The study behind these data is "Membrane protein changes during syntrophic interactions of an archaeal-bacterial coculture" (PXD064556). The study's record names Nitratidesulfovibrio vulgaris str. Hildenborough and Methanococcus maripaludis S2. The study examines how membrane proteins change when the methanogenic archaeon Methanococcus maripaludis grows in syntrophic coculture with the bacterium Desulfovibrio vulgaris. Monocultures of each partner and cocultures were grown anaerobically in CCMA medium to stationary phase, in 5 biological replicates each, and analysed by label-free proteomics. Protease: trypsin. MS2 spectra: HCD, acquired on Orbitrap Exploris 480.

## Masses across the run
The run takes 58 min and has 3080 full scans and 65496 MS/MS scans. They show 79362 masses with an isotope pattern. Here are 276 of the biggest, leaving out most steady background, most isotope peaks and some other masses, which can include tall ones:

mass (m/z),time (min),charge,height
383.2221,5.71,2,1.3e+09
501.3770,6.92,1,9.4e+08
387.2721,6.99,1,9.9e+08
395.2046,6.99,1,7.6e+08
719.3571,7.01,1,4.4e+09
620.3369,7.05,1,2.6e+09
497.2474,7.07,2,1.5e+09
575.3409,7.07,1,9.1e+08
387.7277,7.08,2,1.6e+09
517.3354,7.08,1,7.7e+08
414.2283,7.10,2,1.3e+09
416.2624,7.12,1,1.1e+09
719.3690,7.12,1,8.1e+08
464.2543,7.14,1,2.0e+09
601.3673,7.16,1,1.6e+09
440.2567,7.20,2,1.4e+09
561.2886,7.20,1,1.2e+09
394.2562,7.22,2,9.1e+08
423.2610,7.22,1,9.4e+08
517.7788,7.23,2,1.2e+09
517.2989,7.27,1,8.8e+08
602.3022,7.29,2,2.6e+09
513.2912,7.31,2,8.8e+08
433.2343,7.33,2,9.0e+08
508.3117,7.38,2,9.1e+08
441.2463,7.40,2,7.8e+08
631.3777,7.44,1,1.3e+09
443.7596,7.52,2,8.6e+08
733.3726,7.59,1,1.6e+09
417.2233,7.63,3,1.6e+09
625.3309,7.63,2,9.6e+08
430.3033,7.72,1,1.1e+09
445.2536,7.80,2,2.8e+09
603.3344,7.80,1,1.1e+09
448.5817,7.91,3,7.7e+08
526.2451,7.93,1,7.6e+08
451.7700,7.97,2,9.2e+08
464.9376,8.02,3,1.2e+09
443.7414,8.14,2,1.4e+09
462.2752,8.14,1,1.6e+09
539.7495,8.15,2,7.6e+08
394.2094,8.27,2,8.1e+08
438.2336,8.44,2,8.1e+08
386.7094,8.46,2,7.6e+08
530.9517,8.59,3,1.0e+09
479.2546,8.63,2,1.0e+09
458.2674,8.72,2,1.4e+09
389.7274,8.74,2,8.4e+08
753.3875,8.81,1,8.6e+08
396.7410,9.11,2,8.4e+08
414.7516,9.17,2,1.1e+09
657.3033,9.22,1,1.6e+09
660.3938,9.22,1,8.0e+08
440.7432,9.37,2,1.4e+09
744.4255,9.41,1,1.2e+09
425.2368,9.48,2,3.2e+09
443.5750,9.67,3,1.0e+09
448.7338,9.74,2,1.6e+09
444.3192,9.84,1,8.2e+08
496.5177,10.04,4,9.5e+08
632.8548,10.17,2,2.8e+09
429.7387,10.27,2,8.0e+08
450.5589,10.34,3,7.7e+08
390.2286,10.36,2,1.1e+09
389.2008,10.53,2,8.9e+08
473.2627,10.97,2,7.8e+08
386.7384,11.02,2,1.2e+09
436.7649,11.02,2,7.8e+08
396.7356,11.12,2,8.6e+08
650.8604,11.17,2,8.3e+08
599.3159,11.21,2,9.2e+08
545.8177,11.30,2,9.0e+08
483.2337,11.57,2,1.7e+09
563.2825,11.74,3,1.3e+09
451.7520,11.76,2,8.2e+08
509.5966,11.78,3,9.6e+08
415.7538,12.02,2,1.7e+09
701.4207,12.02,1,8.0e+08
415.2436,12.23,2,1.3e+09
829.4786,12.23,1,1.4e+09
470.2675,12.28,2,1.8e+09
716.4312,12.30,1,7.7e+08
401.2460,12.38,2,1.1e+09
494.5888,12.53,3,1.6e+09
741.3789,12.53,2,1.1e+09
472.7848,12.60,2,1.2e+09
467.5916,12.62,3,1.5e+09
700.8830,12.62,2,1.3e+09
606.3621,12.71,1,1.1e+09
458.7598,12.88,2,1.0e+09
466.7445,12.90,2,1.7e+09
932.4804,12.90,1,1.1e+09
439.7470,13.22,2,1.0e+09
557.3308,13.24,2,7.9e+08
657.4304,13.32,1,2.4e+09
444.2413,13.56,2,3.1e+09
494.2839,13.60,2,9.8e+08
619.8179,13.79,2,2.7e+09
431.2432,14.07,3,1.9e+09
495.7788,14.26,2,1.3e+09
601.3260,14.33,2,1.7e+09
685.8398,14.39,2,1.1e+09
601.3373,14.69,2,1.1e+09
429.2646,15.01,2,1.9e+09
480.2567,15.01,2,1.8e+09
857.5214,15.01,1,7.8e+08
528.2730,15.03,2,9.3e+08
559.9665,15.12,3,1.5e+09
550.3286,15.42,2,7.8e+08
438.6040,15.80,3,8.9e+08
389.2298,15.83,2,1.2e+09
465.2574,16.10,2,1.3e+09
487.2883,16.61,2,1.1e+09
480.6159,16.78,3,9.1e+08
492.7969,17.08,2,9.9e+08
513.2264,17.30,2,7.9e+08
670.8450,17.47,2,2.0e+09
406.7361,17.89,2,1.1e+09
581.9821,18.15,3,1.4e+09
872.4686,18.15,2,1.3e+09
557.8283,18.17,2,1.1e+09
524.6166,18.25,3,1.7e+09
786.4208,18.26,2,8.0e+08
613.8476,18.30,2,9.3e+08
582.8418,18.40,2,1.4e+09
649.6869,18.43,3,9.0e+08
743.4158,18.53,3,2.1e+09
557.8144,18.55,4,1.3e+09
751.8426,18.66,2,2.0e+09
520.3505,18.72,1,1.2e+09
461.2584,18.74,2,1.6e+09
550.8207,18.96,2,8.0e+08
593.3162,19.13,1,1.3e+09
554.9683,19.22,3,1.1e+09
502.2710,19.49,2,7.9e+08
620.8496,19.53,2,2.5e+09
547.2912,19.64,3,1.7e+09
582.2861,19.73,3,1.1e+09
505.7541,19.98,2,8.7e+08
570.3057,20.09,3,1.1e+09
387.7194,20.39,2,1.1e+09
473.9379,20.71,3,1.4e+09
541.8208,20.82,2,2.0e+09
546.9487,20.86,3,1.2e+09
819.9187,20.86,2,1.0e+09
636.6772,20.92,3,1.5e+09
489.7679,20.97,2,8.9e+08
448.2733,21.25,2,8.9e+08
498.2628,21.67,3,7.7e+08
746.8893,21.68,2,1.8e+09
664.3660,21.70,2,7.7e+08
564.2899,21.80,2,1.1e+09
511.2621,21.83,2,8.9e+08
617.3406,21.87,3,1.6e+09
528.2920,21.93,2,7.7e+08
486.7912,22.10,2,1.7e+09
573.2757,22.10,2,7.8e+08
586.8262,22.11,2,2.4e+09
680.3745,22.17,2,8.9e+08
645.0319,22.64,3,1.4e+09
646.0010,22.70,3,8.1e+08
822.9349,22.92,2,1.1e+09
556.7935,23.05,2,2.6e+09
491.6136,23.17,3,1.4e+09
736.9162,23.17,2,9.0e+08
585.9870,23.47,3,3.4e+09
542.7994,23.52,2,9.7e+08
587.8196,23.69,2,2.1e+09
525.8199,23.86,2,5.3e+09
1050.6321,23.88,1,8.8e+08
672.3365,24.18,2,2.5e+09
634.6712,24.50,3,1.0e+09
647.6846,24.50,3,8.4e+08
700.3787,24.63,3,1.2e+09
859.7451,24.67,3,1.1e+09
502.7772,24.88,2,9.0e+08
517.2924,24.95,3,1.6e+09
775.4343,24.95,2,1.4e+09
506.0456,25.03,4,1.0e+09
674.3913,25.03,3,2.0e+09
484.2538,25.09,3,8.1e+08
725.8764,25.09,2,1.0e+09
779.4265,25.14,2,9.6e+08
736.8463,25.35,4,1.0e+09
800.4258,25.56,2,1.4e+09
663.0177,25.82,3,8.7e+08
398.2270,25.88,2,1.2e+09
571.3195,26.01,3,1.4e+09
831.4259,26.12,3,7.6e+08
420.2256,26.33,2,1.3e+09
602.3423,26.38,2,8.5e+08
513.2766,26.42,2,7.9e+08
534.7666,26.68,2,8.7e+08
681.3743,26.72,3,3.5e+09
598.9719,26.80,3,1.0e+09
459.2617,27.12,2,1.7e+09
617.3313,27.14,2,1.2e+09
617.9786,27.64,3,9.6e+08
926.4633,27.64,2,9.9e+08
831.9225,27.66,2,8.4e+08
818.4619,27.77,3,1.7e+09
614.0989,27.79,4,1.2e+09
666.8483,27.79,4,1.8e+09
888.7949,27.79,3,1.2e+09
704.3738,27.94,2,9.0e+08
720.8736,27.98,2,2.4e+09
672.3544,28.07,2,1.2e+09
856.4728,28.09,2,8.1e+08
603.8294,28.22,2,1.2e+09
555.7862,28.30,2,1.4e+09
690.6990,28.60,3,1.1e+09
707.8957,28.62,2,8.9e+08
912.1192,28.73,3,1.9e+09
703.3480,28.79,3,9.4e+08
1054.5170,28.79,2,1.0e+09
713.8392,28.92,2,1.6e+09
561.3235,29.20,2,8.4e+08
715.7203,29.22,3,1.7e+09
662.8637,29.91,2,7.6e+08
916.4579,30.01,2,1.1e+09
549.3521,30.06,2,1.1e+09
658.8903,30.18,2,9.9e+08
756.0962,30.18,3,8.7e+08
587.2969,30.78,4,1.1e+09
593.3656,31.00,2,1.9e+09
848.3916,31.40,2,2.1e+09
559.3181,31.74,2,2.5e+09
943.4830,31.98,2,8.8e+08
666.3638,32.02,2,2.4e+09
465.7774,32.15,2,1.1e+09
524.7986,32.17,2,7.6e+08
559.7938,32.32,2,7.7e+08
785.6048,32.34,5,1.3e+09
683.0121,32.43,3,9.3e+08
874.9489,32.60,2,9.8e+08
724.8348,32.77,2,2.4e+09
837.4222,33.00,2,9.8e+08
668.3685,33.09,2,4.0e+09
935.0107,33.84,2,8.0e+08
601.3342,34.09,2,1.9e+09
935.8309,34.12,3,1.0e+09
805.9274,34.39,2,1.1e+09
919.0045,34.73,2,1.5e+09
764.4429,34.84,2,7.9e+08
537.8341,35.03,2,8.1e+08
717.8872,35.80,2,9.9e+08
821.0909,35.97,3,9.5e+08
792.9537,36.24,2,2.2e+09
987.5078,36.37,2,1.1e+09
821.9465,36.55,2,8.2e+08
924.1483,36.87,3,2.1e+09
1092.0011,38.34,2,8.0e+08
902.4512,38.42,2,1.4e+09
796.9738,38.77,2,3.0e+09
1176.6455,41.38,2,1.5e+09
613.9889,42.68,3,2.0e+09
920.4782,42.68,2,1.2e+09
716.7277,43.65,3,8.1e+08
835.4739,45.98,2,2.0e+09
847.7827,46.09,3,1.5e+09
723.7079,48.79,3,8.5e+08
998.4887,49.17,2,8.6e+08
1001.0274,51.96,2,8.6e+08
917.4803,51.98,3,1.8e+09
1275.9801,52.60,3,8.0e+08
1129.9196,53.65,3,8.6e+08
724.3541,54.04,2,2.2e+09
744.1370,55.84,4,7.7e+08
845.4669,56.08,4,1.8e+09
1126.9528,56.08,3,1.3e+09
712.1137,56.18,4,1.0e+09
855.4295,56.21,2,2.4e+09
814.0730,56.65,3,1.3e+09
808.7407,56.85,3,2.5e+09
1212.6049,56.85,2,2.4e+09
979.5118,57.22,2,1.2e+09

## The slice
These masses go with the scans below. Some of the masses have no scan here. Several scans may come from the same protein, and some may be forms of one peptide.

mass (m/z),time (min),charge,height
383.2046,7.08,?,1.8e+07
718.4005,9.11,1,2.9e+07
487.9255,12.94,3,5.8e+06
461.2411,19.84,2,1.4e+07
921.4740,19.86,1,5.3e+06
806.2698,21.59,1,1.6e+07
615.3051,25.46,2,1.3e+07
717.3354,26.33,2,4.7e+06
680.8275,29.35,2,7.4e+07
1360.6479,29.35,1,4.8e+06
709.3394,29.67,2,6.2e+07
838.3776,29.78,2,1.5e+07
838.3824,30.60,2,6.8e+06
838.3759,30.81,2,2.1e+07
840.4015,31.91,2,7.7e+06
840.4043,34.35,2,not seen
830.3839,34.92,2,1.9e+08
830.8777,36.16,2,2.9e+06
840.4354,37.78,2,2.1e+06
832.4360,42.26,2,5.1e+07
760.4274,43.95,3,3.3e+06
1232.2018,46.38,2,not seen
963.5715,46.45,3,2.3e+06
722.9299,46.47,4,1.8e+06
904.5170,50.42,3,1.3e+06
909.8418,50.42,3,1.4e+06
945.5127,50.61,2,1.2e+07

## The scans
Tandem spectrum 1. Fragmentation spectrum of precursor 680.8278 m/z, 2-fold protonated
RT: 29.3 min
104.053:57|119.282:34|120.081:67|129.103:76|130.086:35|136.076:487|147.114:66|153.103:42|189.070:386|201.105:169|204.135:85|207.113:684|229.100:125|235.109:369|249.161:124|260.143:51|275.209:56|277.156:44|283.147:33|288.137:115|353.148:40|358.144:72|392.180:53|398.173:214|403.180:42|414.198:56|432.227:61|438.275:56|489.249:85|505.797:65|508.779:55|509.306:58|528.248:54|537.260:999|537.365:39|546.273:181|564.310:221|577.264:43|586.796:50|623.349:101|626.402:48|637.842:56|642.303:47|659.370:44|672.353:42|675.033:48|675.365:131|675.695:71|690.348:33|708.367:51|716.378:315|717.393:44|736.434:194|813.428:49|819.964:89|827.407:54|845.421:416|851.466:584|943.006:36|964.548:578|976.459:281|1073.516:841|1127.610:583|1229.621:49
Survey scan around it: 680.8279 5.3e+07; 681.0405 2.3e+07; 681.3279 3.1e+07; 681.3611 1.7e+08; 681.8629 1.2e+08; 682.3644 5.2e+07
Best match: MGVPMEGLGGPMGK (confidence 0.99)
Fragment annotation: y11++ 537.260, y11 1073.516, y9 845.421, b2 189.070, y8 716.378, y10 976.459, y6 546.273, int(PM-CO) 201.105, int(PM) 229.100, b3 288.137, y5 489.249, y2 204.135, y1-H2O 129.103, int(PME) 358.144, y1 147.114, y4 432.227, imm M 104.053, int(PMEGL) 528.248, y9-H2O 827.407, a3 260.143, y12++ 586.796, y1-NH3 130.086

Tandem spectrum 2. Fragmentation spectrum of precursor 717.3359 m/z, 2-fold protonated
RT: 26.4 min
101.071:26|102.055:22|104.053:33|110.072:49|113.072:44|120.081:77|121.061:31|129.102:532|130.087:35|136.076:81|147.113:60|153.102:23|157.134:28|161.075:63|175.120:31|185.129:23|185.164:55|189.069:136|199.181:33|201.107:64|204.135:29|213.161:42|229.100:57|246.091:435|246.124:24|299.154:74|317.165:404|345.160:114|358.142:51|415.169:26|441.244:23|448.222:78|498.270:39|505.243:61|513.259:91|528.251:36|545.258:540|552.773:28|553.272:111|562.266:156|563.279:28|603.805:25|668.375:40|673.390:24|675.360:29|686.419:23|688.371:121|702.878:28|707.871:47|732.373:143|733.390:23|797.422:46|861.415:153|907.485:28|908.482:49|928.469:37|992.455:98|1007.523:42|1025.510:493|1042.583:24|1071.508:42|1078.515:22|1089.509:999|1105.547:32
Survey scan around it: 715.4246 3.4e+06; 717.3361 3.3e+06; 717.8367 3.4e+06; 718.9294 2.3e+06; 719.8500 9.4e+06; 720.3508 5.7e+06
Compared with scan 1, the neutral mass is about 73.02 Da heavier. Recurring here: that scan's y1 and y2. Shifted by that mass: that scan's y4 to 505.243 (y5 here), y5 to 562.266 (y6 here).
Best match: GMGVPMEGLGGPM[Oxidation]GK (confidence 0.90) or GMGVPMEGLGGP[Oxidation]MGK (confidence 0.10)
Too few site-determining ions to place the modification firmly.
Fragment annotation for the leading candidate: y11 1089.509, y11++ 545.258, y1-H2O 129.102, y11-CH4SO 1025.510, b3 246.091, a4 317.165, y6 562.266, y9 861.415, y8 732.373, b2 189.069, b4 345.160, y10 992.455, y11-CH4SO++ 513.259, y4 448.222, int(PM-CO) 201.107, a2 161.075, y5 505.243, y1 147.113, int(PM) 229.100, int(PME) 358.142, y11-H2O 1071.508, y8-CH4SO 668.375, y6-CH4SO 498.270, int(PMEGL) 528.251, y1-NH3 130.087, imm M 104.053, y2 204.135, int(PMEG) 415.169, y5-CH4SO 441.244, imm E 102.055

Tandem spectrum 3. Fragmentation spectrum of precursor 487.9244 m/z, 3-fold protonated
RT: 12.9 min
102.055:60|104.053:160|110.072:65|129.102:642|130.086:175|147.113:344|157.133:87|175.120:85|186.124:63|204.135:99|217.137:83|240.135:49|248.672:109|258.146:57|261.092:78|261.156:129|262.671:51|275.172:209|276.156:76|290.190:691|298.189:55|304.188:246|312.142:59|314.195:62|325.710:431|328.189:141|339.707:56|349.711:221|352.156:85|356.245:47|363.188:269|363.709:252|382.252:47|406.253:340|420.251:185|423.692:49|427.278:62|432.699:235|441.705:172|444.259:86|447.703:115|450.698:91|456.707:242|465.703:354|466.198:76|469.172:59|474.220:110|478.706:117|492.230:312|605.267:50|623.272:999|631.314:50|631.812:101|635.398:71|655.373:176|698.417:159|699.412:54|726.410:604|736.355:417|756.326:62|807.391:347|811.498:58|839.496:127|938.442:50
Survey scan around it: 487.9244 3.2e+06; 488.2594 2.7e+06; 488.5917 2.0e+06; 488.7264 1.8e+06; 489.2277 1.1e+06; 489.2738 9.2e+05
Best match: AKRAPMAIMESEK (confidence 0.99)
Fragment annotation: y5 623.272, y1-H2O 129.102, b7 726.410, y6 736.355, y7 807.391, y1 147.113, y4 492.230, y3 363.188, b7++ 363.709, b8++ 420.251, b6 655.373, y1-NH3 130.086, imm M 104.053, a7 698.417, b6++ 328.189, b8 839.496, y4-H2O 474.220, y11++ 631.812, int(ME) 261.092, y2 276.156, b4 427.278, imm E 102.055, y5++ 312.142, a8 811.498, y2-H2O 258.146, b5++ 262.671, y8 938.442, y5-H2O 605.267, b3 356.245

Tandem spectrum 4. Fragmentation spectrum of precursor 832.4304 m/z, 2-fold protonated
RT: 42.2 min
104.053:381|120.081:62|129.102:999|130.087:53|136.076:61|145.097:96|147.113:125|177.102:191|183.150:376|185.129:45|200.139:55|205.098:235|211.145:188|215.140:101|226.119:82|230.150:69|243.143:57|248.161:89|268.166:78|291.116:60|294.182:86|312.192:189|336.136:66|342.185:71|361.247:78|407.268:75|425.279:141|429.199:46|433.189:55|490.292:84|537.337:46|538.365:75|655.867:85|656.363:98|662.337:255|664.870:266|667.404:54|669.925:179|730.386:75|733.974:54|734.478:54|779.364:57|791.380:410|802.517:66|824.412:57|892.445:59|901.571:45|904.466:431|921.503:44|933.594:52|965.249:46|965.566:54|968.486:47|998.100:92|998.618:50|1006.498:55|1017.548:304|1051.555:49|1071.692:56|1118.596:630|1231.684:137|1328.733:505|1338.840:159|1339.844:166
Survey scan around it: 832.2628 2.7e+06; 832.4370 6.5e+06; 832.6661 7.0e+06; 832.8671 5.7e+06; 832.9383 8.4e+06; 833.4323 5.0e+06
Best match: GFMPITLIEGDETIK (confidence 0.90)
Fragment annotation: y1-H2O 129.102, y10 1118.596, y12 1328.733, y8 904.466, y7 791.380, imm M 104.053, int(PI-CO) 183.150, y9 1017.548, y12++ 664.870, y6 662.337, b2 205.098, a2 177.102, int(PIT) 312.192, int(PI) 211.145, int(PITL) 425.279, y11 1231.684, y1 147.113, int(IT) 215.140, y12-NH3++ 656.363, int(PIT-H2O) 294.182, y12-H2O++ 655.867, y4 490.292, y3 361.247, y13++ 730.386, int(PITLI) 538.365, int(MPI) 342.185, b3 336.136, imm F 120.081, b4 433.189, int(PITLIE) 667.404, y1-NH3 130.087

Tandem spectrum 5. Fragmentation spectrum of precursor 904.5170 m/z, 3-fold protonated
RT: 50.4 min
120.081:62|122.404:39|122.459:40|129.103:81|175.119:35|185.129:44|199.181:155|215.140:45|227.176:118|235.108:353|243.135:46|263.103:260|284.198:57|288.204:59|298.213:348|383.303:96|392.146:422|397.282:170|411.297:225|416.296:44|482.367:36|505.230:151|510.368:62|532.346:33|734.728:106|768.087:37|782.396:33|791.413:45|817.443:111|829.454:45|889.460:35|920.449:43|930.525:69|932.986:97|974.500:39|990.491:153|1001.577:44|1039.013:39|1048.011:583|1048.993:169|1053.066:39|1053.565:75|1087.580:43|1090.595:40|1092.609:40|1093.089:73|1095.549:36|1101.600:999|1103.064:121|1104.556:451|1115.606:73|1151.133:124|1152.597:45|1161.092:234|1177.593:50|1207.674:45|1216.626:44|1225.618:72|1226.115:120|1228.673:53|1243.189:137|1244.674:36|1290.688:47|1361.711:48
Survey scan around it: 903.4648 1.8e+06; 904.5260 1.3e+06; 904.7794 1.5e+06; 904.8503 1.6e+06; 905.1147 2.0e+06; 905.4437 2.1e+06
Best match: IIALVPGINKDDIVINAIGETLELR and a sodium ion in place of a proton (+21.982 Da), position not fixed by the fragments (confidence 0.90)
Fragment annotation: y20++ 1101.600, b3 298.213, b4 411.297, int(IALV) 397.282, a2 199.181, y23++ 1243.189, y21++ 1151.133, b2 227.176, y7 817.443, a4 383.303, y19++ M+1 1053.565, y10 1115.606, y20-NH3++ 1093.089, y8 930.525, b5 510.368, y2 288.204, int(ALV) 284.198, y22++ 1207.674, y9 1001.577, y19++ 1053.066, a5 482.367, y1 175.119

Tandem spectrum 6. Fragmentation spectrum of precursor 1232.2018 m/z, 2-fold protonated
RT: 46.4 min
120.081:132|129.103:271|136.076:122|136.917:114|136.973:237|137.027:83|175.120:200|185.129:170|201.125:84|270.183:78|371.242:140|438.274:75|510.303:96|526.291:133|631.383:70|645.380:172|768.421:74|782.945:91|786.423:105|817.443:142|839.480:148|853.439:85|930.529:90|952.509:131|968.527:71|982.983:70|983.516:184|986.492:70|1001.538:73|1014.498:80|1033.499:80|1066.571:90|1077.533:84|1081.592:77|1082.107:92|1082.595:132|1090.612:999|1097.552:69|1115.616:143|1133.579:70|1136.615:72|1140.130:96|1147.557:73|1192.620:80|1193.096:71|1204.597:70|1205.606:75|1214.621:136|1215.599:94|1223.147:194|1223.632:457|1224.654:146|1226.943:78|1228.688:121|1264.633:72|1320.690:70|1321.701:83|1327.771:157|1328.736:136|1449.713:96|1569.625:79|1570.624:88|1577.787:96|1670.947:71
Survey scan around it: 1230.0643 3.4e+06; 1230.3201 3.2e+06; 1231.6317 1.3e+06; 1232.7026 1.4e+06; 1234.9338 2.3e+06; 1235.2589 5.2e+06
Against scan 5, the neutral mass is about 248.14 Da lighter. Recurring here: scan 5's y1, y7, y8 and y10.
Best match: ALVPGINKDDIVINAIGETLELR (confidence 0.90)
Fragment annotation: y20++ 1090.612, y1 175.120, b2 185.129, y12 1327.771, y10 1115.616, y7 817.443, y11 1228.688, int(PGINK) 510.303, y21++ 1140.130, y20-NH3++ 1082.107, y8 930.529, y20-H2O++ 1081.592, b5 438.274, b11 1136.615, y5 631.383

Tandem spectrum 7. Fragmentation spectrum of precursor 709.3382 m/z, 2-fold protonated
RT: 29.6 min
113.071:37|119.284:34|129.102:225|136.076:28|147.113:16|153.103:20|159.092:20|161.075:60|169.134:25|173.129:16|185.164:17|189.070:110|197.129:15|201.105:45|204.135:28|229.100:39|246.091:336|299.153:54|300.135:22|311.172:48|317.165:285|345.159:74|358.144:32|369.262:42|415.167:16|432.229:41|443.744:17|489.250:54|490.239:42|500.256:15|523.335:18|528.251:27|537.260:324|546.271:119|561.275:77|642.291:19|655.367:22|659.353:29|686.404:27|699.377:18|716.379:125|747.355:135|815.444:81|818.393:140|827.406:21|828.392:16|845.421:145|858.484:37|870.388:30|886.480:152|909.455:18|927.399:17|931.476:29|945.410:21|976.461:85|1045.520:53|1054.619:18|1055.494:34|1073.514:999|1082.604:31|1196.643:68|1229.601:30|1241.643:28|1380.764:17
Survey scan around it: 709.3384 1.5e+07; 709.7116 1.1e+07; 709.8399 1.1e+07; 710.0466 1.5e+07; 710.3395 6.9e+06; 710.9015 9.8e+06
Relative to scan 2, the neutral mass is about 16.00 Da lighter. Shared peaks include that scan's b2, b3, b4, y1 and y2. Moved by the same mass: scan 2's y4 to 432.229, y5 to 489.250, y6 to 546.271, y8 to 716.379, y9 to 845.421.
Best match: GMGVPMEGLGGPMGK (confidence 0.99)
Fragment annotation: y11 1073.514, b3 246.091, y11++ 537.260, y3-H2O 317.165, y1-H2O 129.102, y9 845.421, y8 716.379, y6 546.271, b2 189.070, y10 976.461, b4 345.159, a2 161.075, y5 489.250, int(PM-CO) 201.105, y4 432.229, int(PM) 229.100, y11-H2O 1055.494, int(PME) 358.144, y13 1229.601, y7 659.353, y2 204.135, y11-H2O++ 528.251, int(VP-CO) 169.134, y9-H2O 827.406, int(PMEG) 415.167, y1 147.113, y9-NH3 828.392, int(VP) 197.129

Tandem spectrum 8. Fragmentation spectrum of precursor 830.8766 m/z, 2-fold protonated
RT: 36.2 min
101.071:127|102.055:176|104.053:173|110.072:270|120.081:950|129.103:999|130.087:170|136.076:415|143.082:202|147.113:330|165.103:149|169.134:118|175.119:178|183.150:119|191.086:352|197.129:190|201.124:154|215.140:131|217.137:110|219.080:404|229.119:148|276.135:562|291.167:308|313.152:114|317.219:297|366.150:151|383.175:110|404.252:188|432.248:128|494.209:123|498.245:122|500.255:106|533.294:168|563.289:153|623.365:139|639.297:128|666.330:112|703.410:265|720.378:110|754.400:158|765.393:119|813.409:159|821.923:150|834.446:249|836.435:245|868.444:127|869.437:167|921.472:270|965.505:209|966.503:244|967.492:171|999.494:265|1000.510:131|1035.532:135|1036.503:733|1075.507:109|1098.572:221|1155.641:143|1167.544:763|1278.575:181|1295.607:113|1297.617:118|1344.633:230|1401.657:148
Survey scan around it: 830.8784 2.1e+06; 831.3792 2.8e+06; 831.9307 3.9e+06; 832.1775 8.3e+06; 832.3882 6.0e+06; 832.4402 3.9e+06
Best match: SMFQMN[Deamidated]SMGLEISGK (confidence 0.99)
Fragment annotation: y1-H2O 129.103, imm F 120.081, y11 1167.544, y10 1036.503, int(FQ) 276.135, b2 219.080, a2 191.086, y1 147.113, y3 291.167, y9 921.472, y8 834.446, y4 404.252, y12-NH3 1278.575, imm E 102.055, imm M 104.053, y1-NH3 130.087, y5 533.294, int(IS) 201.124, b3 366.150, y12-H2O++ 639.297, imm Q 101.071, b4 494.209, y12 1295.607

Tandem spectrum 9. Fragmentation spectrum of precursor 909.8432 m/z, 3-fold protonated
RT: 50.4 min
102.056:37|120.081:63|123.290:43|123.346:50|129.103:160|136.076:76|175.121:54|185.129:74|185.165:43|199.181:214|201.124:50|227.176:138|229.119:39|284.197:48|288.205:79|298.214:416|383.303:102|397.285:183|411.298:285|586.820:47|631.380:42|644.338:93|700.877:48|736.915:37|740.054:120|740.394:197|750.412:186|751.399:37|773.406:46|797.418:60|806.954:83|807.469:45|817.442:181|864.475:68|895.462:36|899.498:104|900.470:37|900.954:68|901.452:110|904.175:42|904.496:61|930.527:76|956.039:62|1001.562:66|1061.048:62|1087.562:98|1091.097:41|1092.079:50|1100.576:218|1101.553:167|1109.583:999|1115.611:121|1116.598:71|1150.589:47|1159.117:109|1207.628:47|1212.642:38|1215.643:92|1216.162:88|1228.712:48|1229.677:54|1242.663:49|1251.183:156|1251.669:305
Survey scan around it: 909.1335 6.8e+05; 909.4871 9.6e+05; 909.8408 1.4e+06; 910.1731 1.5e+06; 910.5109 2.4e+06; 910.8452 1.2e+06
Relative to scan 5, the neutral mass is about 15.98 Da heavier. The peaks in common include scan 5's b3, b4, y1, y2, y7, y8, y9 and y10. Shifted by that mass, divided by the ion's charge: that scan's y19++ to 1061.048, y20++ to 1109.583, y21++ to 1159.117, y22++ to 1215.643, y23++ to 1251.183.
Best match: IIALVPGINKDDIVINAIGETLELR with a potassium ion in place of a proton (+37.956 Da) (unlocalised) (confidence 0.90)
Fragment annotation: y20++ 1109.583, b3 298.214, b4 411.298, y20-H2O++ 1100.576, a2 199.181, b14++ 750.412, int(IALV) 397.285, y7 817.442, y23++ 1251.183, b2 227.176, y10 1115.611, y21++ 1159.117, b17++ 899.498, a4 383.303, b12++ 644.338, y22++ 1215.643, b15++ 806.954, y2 288.205, y8 930.527, int(IA) 185.129, y9 1001.562, y19++ 1061.048, b18++ 956.039, y14++ 797.418, y1 175.121, y23-NH3++ 1242.663, int(ALV) 284.197, b13++ 700.877, y11 1228.712, y21-NH3++ 1150.589, y5 631.380, p-NH3+++ 904.175, b21-NH3++ 1091.097, imm E 102.056

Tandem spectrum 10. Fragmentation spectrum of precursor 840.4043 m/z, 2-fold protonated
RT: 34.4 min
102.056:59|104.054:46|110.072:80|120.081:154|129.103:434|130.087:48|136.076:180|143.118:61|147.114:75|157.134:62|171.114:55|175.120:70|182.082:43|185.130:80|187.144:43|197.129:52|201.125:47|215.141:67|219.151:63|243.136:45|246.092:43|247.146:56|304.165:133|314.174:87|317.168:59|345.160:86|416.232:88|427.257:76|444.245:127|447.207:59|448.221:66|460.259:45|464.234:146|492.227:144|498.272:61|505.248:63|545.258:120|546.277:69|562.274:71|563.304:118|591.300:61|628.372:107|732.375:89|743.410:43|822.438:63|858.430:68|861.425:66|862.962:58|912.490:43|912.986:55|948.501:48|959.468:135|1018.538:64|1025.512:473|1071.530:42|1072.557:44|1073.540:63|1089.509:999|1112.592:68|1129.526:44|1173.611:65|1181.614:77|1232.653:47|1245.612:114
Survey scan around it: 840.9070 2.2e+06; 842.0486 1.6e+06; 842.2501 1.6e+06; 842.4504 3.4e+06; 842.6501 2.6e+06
Against scan 2, the neutral mass is about 246.14 Da heavier. Shared peaks include that scan's y1, y4, y5, y6, y8, y9, y11 and y11++. Moved by the same mass: scan 2's b3 to 492.227 (b5 here), b4 to 591.300 (b6 here).
Best match: VFGMGVPMEGLGGPM[Oxidation]GK (confidence 0.99)
Fragment annotation: y11 1089.509, y11-CH4SO 1025.512, y1-H2O 129.103, imm F 120.081, a5 464.234, b5 492.227, b3 304.165, y11++ 545.258, a6 563.304, y13 1245.612, y8 732.375, int(GMGV) 345.160, y1 147.114, y6 562.274, y9 861.425, y4 448.221, y5 505.248, a2 219.151, b6 591.300, y6-CH4SO 498.272, imm E 102.056, b2 247.146, y1-NH3 130.087, imm M 104.054, int(GMG) 246.092
Looks chimeric with: ALEIIAKYGEGSLTLTDDPEIAAK [z=3] - b2 185.130, b3 314.174, b4 427.257, y6 628.372, y8 858.430, y9 959.468, y10 1072.557, y11 1173.611, b12 1232.653

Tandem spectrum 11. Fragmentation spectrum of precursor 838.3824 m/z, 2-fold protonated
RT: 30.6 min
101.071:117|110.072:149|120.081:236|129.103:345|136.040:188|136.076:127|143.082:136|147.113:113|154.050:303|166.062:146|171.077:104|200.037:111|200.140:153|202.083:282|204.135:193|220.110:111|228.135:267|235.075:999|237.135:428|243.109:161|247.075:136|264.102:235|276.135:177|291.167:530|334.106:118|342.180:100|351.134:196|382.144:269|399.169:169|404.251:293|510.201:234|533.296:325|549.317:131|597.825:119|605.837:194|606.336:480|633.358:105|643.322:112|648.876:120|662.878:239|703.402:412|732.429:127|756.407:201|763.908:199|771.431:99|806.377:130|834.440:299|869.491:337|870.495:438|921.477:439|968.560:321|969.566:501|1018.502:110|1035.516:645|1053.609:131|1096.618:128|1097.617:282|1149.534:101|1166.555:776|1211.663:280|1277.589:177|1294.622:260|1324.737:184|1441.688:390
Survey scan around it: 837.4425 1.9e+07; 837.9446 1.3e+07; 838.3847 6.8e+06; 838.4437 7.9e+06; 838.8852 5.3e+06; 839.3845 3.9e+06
Compared with scan 8, this peptide measures about 15.01 Da heavier. The peaks in common include scan 8's y1, y3, y4, y5, y8 and y9.
Best match: SM[Oxidation]FQMNSMGLEISGK (confidence 0.99)
Fragment annotation: b2 235.075, y11 1166.555, y10 1035.516, y3 291.167, y9 921.477, y7 703.402, y13 1441.688, y1-H2O 129.103, y5 533.296, y8 834.440, y4 404.251, int(NS) 202.083, b3 382.144, y12 1294.622, imm F 120.081, b4 510.201, y2 204.135, y12-NH3 1277.589, int(FQ) 276.135, p-CH4SO++ 806.377, imm Q 101.071, y1 147.113, b2-CH4SO 171.077, y11-NH3 1149.534

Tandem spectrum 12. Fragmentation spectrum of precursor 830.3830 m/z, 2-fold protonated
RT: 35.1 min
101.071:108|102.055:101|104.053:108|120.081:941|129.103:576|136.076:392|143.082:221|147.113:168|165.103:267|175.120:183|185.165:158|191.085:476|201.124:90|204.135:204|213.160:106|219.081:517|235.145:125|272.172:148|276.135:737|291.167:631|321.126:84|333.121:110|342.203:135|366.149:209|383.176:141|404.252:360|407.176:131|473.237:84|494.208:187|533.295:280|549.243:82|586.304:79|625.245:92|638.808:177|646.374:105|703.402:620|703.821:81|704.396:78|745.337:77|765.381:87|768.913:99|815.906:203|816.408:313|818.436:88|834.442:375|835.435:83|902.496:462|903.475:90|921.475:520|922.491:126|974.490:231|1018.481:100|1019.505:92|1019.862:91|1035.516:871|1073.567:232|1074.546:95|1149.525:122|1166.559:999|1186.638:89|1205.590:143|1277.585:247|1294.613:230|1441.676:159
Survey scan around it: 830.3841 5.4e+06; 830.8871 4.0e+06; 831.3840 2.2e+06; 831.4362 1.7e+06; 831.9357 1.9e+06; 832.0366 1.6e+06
Relative to scan 8, the neutral mass is about 0.99 Da lighter. Shared peaks include that scan's b3, b4, y1, y3, y4, y5, y8 and y9. Shifted by that mass: that scan's y10 to 1035.516, y11 to 1166.559, y12 to 1294.613.
Best match: SMFQMNSMGLEISGK (confidence 0.99)
Fragment annotation: y11 1166.559, imm F 120.081, y10 1035.516, int(FQ) 276.135, y3 291.167, y7 703.402, y1-H2O 129.103, y9 921.475, b2 219.081, a2 191.085, y8 834.442, y4 404.252, y5 533.295, y12-NH3 1277.585, y12 1294.613, b3 366.149, y2 204.135, b4 494.208, y12-H2O++ 638.808, y1 147.113, y13 1441.676, int(MFQ) 407.176, y11-NH3 1149.525, int(MNS) 333.121, imm Q 101.071, imm M 104.053, y6 646.374, imm E 102.055, b5 625.245, int(IS) 201.124
Looks chimeric with: LVEMLVNTDDIQIR [z=2] - y1 175.120, b2 213.160, b3 342.203, y8 974.490, y9 1073.567, y10 1186.638

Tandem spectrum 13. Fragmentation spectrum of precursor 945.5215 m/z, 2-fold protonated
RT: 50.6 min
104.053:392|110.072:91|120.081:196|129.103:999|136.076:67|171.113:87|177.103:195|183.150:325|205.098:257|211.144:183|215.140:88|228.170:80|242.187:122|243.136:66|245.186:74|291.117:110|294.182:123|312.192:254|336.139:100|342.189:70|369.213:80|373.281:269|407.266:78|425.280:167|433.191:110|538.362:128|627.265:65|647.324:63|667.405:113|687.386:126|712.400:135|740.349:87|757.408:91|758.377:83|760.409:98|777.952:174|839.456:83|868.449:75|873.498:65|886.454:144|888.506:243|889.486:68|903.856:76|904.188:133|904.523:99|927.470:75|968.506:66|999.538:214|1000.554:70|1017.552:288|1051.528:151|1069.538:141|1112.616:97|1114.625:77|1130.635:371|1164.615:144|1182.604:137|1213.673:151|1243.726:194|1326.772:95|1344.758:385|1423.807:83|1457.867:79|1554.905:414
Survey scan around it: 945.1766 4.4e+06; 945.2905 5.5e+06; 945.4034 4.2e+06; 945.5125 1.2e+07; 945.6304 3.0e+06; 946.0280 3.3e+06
Compared with scan 4, this peptide measures about 226.18 Da heavier. Shared peaks include scan 4's b2, b3 and b4. Shifted by that mass: that scan's y6 to 888.506 (y8 here), y7 to 1017.552 (y9 here), y8 to 1130.635 (y10 here), y9 to 1243.726 (y11 here), y10 to 1344.758 (y12 here).
Best match: GFMPITLIEGDETIKII (confidence 0.99)
Fragment annotation: y14 1554.905, imm M 104.053, y12 1344.758, y10 1130.635, int(PI-CO) 183.150, y9 1017.552, y3 373.281, b2 205.098, int(PIT) 312.192, y8 888.506, y9-H2O 999.538, imm F 120.081, a2 177.103, y11 1243.726, int(PI) 211.144, y14++ 777.952, int(PITL) 425.280, int(PITLI) 538.362, int(PIT-H2O) 294.182, int(IK) 242.187, int(PITLIE) 667.405, b4 433.191, b3 336.139, b7 760.409, y10-H2O 1112.616, int(IT) 215.140, y2 245.186, int(IE) 243.136, b8 873.498, b6 647.324

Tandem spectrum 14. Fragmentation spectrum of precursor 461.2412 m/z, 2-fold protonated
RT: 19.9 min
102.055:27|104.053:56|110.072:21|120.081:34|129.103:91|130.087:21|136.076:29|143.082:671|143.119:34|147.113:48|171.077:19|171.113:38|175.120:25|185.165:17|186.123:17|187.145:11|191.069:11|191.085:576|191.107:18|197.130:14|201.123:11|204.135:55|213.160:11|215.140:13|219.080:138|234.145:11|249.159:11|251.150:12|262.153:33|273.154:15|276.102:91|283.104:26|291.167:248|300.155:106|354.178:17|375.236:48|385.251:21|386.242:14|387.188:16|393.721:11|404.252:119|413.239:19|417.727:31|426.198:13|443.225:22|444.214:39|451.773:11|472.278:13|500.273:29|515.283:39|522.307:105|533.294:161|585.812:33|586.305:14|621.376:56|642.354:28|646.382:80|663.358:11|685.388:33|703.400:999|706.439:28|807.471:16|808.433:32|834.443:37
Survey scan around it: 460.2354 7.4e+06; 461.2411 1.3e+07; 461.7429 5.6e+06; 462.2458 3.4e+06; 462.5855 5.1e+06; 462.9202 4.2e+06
Against scan 12, the neutral mass is about 738.28 Da lighter. Recurring here: that scan's y1, y2, y3, y4, y5, y6, y7 and y8.
Best match: SMGLEISGK (confidence 0.99)
Fragment annotation: y7 703.400, a2 191.085, y3 291.167, y5 533.294, b2 219.080, y4 404.252, int(GLE) 300.155, y1-H2O 129.103, b3 276.102, y6 646.382, imm M 104.053, y2 204.135, y1 147.113, y5-H2O 515.283, int(GL) 171.113, y8 834.443, int(GL-CO) 143.119, y7-H2O 685.388, y8++ 417.727, imm E 102.055, y1-NH3 130.087, int(GLEI) 413.239, y2-H2O 186.123, int(EISG) 387.188, y3-H2O 273.154, y4-H2O 386.242, int(IS) 201.123

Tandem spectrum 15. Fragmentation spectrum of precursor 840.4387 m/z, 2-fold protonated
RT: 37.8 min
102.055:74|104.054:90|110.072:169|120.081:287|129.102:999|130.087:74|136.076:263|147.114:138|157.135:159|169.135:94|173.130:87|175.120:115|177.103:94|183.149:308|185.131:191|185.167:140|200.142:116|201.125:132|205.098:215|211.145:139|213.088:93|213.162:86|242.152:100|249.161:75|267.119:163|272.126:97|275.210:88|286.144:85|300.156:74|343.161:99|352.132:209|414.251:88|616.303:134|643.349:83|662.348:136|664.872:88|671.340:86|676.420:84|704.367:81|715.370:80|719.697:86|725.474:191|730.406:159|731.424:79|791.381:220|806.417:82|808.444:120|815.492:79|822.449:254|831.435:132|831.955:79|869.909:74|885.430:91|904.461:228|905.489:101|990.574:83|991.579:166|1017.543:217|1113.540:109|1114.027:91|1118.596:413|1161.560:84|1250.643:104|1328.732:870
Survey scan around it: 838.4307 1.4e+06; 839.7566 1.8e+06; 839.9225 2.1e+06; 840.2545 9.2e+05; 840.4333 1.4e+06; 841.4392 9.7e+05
Against scan 4, this peptide measures about 16.02 Da heavier. Shared peaks include that scan's y1, y6, y7, y8, y9, y10, y12 and y12++.
Best match: GFM[Oxidation]PITLIEGDETIK (confidence 0.99)
Fragment annotation: y1-H2O 129.102, y12 1328.732, y10 1118.596, imm F 120.081, y8 904.461, y7 791.381, y9 1017.543, b2 205.098, b3 352.132, y1 147.114, y6 662.348, p-H2O++ 831.435, a2 177.103, imm M 104.054, y12++ 664.872, int(IEG) 300.156, imm E 102.055, y1-NH3 130.087

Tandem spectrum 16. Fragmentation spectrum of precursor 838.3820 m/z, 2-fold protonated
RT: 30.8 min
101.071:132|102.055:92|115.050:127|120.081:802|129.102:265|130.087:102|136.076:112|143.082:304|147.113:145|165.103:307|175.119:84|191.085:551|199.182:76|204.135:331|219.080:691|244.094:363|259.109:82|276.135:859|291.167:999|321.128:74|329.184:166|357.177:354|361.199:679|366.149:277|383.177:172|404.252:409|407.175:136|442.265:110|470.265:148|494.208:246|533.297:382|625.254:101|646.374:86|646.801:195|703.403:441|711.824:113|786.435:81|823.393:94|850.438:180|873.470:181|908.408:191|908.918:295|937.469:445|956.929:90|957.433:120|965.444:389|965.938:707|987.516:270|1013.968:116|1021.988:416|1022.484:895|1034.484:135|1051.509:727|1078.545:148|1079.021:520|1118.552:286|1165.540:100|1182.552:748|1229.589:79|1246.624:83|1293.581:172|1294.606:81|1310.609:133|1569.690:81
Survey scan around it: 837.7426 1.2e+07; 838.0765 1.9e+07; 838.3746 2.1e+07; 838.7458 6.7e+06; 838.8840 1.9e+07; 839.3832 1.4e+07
The same precursor as scan 11 and at about the same time. A modification may sit on another residue here, which would move the fragments between the two sites. Shared peaks include that scan's y1, y2, y3, y4, y5 and y7.
Best match: SMFQMNSM[Oxidation]GLEISGK (confidence 0.99)
Fragment annotation: y3 291.167, int(FQ) 276.135, imm F 120.081, y11 1182.552, y10 1051.509, b2 219.080, a2 191.085, y9 937.469, y7 703.403, y4 404.252, y5 533.297, y2 204.135, y11-CH4SO 1118.552, b3 366.149, y10-CH4SO 987.516, y1-H2O 129.102, b4 494.208, y12-H2O++ 646.801, y9-CH4SO 873.470, y8 850.438, y12-NH3 1293.581, y1 147.113, int(MFQ) 407.175, y10-NH3 1034.484, y12 1310.609, imm Q 101.071, y1-NH3 130.087, b5 625.254, imm E 102.055, y6 646.374, y8-CH4SO 786.435

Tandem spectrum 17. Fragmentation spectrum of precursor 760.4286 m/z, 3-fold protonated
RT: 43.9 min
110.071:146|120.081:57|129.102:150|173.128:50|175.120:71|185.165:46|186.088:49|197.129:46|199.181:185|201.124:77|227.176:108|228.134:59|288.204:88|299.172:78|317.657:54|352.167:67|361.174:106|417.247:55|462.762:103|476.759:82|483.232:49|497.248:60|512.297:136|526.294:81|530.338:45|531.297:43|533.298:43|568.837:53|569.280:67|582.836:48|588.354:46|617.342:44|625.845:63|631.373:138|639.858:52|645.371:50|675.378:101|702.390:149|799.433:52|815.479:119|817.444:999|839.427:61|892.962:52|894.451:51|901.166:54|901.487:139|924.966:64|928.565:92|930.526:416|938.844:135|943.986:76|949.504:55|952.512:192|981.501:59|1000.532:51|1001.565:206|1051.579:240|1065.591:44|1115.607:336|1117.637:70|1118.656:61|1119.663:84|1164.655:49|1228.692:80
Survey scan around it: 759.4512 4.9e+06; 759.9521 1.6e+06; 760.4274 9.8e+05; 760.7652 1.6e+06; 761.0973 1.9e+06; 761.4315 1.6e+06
Compared with scan 6, this peptide measures about 184.13 Da lighter. Shared peaks include that scan's y1, y5, y7, y8, y10 and y11.
Best match: VPGINKDDIVINAIGETLELR (confidence 0.99)
Fragment annotation: y7 817.444, y8 930.526, y10 1115.607, b10 1051.579, y9 1001.565, b9 952.512, y5 631.373, b13++ 675.378, y2 288.204, b9++ 476.759, b10++ 526.294, y11 1228.692, int(INA) 299.172, y1 175.120, b8 839.427, int(IN) 228.134, y3 417.247, y7-H2O 799.433, b12++ 639.858, b11 1164.655, int(NA) 186.088, b11++ 582.836, b2 197.129

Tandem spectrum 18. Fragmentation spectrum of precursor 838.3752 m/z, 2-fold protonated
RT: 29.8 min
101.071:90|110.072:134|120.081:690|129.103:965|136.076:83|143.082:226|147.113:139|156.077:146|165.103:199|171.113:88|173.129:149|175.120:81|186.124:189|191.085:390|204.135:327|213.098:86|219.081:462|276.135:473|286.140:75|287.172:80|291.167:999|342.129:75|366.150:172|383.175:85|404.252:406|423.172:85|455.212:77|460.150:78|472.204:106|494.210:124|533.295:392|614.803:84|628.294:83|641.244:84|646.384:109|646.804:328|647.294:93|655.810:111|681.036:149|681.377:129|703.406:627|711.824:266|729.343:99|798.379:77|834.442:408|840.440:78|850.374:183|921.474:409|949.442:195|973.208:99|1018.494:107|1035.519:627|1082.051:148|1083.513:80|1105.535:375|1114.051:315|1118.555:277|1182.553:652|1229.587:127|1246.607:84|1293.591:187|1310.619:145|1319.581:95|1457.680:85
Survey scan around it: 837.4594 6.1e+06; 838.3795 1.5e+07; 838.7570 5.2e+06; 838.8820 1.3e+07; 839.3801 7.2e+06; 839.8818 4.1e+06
The same precursor as scan 16. A modification may sit on another residue here, which would move the fragments between the two sites. Shared peaks include scan 16's y2, y3, y4, y5, y6, y7, y11 and y12.
Best match: SMFQM[Oxidation]NSMGLEISGK (confidence 0.90)
Fragment annotation: y3 291.167, y1-H2O 129.103, imm F 120.081, y11 1182.553, y7 703.406, y10 1035.519, int(FQ) 276.135, b2 219.081, y9 921.474, y8 834.442, y4 404.252, y5 533.295, a2 191.085, y12-H2O++ 646.804, y2 204.135, y11-CH4SO 1118.555, y2-H2O 186.124, y12-NH3 1293.591, b3 366.150, y12 1310.619, y1 147.113, b4 494.210, y12++ 655.810, y6 646.384, y10-NH3 1018.494, y13++ 729.343, y12-NH3++ 647.294, imm Q 101.071, int(GL) 171.113, int(FQM[Oxidation]) 423.172, y13 1457.680, y12-CH4SO 1246.607, b5 641.244

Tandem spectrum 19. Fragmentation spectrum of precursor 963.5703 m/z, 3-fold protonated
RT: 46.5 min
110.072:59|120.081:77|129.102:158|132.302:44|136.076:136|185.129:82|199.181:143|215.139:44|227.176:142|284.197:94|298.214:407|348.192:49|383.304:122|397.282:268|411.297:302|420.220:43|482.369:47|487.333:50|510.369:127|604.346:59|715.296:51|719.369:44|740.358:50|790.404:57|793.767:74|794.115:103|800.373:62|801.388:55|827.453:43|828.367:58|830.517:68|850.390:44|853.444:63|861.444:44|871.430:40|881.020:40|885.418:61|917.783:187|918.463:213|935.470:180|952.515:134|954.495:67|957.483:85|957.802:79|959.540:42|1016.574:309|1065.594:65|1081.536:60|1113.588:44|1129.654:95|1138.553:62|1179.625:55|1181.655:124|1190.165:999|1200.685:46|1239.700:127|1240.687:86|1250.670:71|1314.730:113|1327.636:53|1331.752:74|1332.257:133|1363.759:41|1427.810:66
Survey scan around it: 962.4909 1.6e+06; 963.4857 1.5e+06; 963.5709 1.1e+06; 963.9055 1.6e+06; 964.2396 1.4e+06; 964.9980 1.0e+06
Compared with scan 9, the neutral mass is about 161.18 Da heavier. The peaks in common include that scan's b2, b3 and b4. Moved by the same mass, divided by the ion's charge: scan 9's y20++ to 1190.165 (y22++ here), y21++ to 1239.700 (y23++ here), y23++ to 1331.752 (y25++ here).
Best match: IIALVPGINKDDIVINAIGETLELRAK (confidence 0.90)
Fragment annotation: y22++ 1190.165, b3 298.214, y9 1016.574, b4 411.297, int(IALV) 397.282, y1-H2O 129.102, a2 199.181, b2 227.176, y25++ M+1 1332.257, b5 510.369, y23++ 1239.700, y22-NH3++ 1181.655, a4 383.304, y12 1314.730, y10 1129.654, int(ALV) 284.197, int(IA) 185.129, y25++ 1331.752, y7 830.517, y13 1427.810, y4 487.333, a5 482.369, y11 1200.685, int(TL) 215.139, y8 959.540

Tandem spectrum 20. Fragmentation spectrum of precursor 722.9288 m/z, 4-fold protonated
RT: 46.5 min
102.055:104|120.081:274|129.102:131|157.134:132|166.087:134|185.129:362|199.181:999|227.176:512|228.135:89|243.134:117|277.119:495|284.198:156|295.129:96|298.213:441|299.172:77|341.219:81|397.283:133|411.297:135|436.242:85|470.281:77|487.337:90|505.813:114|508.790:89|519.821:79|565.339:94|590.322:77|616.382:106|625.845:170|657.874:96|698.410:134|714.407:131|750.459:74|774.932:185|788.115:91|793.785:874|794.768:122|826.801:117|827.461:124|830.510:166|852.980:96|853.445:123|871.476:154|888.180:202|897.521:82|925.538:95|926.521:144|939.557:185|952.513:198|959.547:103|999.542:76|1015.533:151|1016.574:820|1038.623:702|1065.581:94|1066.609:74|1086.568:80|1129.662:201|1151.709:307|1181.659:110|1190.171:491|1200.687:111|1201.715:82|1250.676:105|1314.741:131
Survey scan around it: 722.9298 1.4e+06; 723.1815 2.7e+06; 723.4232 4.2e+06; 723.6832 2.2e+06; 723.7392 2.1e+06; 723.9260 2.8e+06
Same neutral mass as scan 19, at another charge and at about the same time. Shared peaks include that scan's y4, y7, y8, y9, y10, y11, y12 and y22++.
Best match: IIALVPGINKDDIVINAIGETLELRAK (confidence 0.99)
Fragment annotation: a2 199.181, y22+++ 793.785, y9 1016.574, b2 227.176, y22++ 1190.171, b3 298.213, int(IA) 185.129, y25+++ 888.180, y10 1129.662, y7 830.510, int(ALV) 284.198, y17-H2O++ 926.521, b4 411.297, int(IALV) 397.283, int(IA-CO) 157.134, y12 1314.741, y1-H2O 129.102, y13++ 714.407, int(LE) 243.134, y23+++ 826.801, y11 1200.687, y22-NH3++ 1181.659, y5 616.382, imm E 102.055, y8 959.547, y12++ 657.874, y10++ 565.339, y4 487.337, int(IN) 228.135, y9++ 508.790, int(INA) 299.172, y9-NH3 999.542
Looks chimeric with: ILNIKLEDVIEF [z=2] - y1 166.087, y2 295.129, b3 341.219, b8 939.557, b9 1038.623, b10 1151.709

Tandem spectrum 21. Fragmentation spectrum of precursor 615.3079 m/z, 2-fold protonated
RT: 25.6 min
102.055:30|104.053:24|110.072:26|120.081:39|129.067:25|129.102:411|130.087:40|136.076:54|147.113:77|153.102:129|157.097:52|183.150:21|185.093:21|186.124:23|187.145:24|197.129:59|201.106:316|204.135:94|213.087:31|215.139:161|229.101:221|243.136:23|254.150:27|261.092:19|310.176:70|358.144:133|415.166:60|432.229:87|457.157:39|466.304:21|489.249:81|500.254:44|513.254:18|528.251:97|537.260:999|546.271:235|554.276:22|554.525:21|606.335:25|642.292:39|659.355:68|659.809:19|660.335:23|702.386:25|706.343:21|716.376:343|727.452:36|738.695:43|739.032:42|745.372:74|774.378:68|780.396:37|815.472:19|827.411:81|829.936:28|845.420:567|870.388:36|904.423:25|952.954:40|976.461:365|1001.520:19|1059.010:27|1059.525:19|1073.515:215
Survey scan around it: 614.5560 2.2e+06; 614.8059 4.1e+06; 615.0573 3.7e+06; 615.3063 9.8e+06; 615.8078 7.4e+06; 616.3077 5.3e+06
Relative to scan 1, this peptide measures about 131.04 Da lighter. Recurring here: scan 1's y4, y5, y6, y8, y9, y10, y11 and y11++. Shifted by that mass: scan 1's b3 to 157.097 (b2 here).
Best match: GVPMEGLGGPMGK (confidence 0.99)
Fragment annotation: y11++ 537.260, y9 845.420, a2 129.102, y10 976.461, y8 716.376, int(PM-CO) 201.106, y6 546.271, int(PM) 229.101, y11 1073.515, int(PME) 358.144, y11-H2O++ 528.251, y2 204.135, y4 432.229, y9-H2O 827.411, y5 489.249, y1 147.113, y7 659.355, int(PMEG) 415.166, int(VP) 197.129, b2 157.097, y1-NH3 130.087, imm E 102.055, b3 254.150, imm M 104.053, y2-H2O 186.124, int(ME) 261.092

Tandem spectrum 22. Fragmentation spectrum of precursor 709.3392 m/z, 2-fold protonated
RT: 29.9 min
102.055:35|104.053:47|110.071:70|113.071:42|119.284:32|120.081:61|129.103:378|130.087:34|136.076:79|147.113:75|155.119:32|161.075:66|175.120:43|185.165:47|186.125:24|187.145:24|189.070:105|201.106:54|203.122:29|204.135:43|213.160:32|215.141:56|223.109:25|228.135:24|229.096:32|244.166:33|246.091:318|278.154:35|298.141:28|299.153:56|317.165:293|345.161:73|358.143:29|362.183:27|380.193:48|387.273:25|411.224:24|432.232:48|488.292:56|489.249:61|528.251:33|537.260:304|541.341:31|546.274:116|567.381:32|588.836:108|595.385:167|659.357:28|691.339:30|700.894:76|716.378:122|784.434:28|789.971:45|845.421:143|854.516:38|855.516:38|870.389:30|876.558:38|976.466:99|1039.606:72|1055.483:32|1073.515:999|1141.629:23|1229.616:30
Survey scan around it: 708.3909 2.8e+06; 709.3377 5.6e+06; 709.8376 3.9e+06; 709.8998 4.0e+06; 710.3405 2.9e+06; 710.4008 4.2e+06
The same precursor as scan 7 and at about the same time. Recurring here: scan 7's y6, y7, y8, y9, y10, y11, y11++ and y13.
Best match: GMGVPMEGLGGPMGK (confidence 0.99)
Fragment annotation: y11 1073.515, y1-H2O 129.103, b3 246.091, y11++ 537.260, y3-H2O 317.165, y9 845.421, y8 716.378, y6 546.274, b2 189.070, y10 976.466, y1 147.113, b4 345.161, a2 161.075, y5 489.249, y4 432.232, imm M 104.053, y2 204.135, imm E 102.055, y1-NH3 130.087, y11-H2O++ 528.251, y13 1229.616, int(PME) 358.143, y7 659.357, int(GLG) 228.135, y2-H2O 186.125

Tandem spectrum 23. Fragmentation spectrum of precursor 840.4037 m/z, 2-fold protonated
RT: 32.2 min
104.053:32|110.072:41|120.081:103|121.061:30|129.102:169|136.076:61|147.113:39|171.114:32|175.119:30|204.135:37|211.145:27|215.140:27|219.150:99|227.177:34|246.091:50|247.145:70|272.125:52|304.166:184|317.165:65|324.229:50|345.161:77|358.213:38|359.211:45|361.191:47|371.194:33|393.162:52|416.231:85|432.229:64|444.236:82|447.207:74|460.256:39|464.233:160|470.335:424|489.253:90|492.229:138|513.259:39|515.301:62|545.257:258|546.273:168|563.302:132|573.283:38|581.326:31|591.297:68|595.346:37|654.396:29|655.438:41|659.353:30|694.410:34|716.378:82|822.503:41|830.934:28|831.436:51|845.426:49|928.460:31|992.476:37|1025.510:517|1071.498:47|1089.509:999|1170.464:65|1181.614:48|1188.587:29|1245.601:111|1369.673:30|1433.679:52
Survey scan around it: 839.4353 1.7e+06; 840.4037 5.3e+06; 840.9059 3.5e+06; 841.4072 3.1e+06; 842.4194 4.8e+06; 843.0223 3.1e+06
The same precursor as scan 10, but 2 min earlier. A modification may sit on another residue here, which would move the fragments between the two sites. The peaks in common include that scan's b2, b3, b5, b6, y1, y11, y11++ and y13.
Best match: VFGMGVPM[Oxidation]EGLGGPMGK (confidence 0.99)
Fragment annotation: y11 1089.509, y11-CH4SO 1025.510, y11++ 545.257, b3 304.166, y1-H2O 129.102, y6 546.273, a5 464.233, b5 492.229, a6 563.302, y13 1245.601, imm F 120.081, a2 219.150, y5 489.253, y8 716.378, int(GMGV) 345.161, b2 247.145, b6 591.297, y3-H2O 317.165, y4 432.229, int(FGMG) 393.162, int(GMG) 246.091, y9 845.426, y11-H2O 1071.498, y11-CH4SO++ 513.259, y1 147.113, b6-H2O 573.283, y2 204.135, imm M 104.053, int(GL) 171.114, y10-CH4SO 928.460, y7 659.353, y15-CH4SO 1369.673, y12 1188.587

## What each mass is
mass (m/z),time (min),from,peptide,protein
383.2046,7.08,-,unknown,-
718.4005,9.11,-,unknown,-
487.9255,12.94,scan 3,AKRAPMAIMESEK,hsp20
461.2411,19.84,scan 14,SMGLEISGK,hsp20
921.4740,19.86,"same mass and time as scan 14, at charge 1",SMGLEISGK,hsp20
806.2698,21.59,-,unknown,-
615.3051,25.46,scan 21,GVPMEGLGGPMGK,hsp20
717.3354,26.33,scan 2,GMGVPMEGLGGPM[Oxidation]GK (site uncertain),hsp20
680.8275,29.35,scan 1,MGVPMEGLGGPMGK,hsp20
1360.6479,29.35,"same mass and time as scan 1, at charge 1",MGVPMEGLGGPMGK,hsp20
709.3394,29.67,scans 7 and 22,GMGVPMEGLGGPMGK,hsp20
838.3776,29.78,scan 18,SMFQM[Oxidation]NSMGLEISGK,hsp20
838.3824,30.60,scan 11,SM[Oxidation]FQMNSMGLEISGK,hsp20
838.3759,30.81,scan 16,SMFQMNSM[Oxidation]GLEISGK,hsp20
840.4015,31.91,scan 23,VFGMGVPM[Oxidation]EGLGGPMGK,hsp20
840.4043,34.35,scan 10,VFGMGVPMEGLGGPM[Oxidation]GK,hsp20
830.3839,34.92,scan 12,SMFQMNSMGLEISGK,hsp20
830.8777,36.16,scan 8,SMFQMN[Deamidated]SMGLEISGK,hsp20
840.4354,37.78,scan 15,GFM[Oxidation]PITLIEGDETIK,hsp20
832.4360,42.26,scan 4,GFMPITLIEGDETIK,hsp20
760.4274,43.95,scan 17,VPGINKDDIVINAIGETLELR,hsp20
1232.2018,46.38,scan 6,ALVPGINKDDIVINAIGETLELR,hsp20
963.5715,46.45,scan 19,IIALVPGINKDDIVINAIGETLELRAK,hsp20
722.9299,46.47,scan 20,IIALVPGINKDDIVINAIGETLELRAK,hsp20
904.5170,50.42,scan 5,IIALVPGINKDDIVINAIGETLELR with a sodium ion in place of a proton (+21.982 Da); the site is not settled,hsp20
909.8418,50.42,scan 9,"IIALVPGINKDDIVINAIGETLELR plus a potassium ion in place of a proton (+37.956 Da), site not determined",hsp20
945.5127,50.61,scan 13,GFMPITLIEGDETIKII,hsp20

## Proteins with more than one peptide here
- Scans 1, 2, 3, 4, 5, 6, 7, 8, 9, 10, 11, 12, 13, 14, 15, 16, 17, 18, 19, 20, 21, 22 and 23: 13 peptides of Heat shock protein Hsp20 (hsp20, Q6LZE5). These scans cover residues 16-100 of its 154 residues.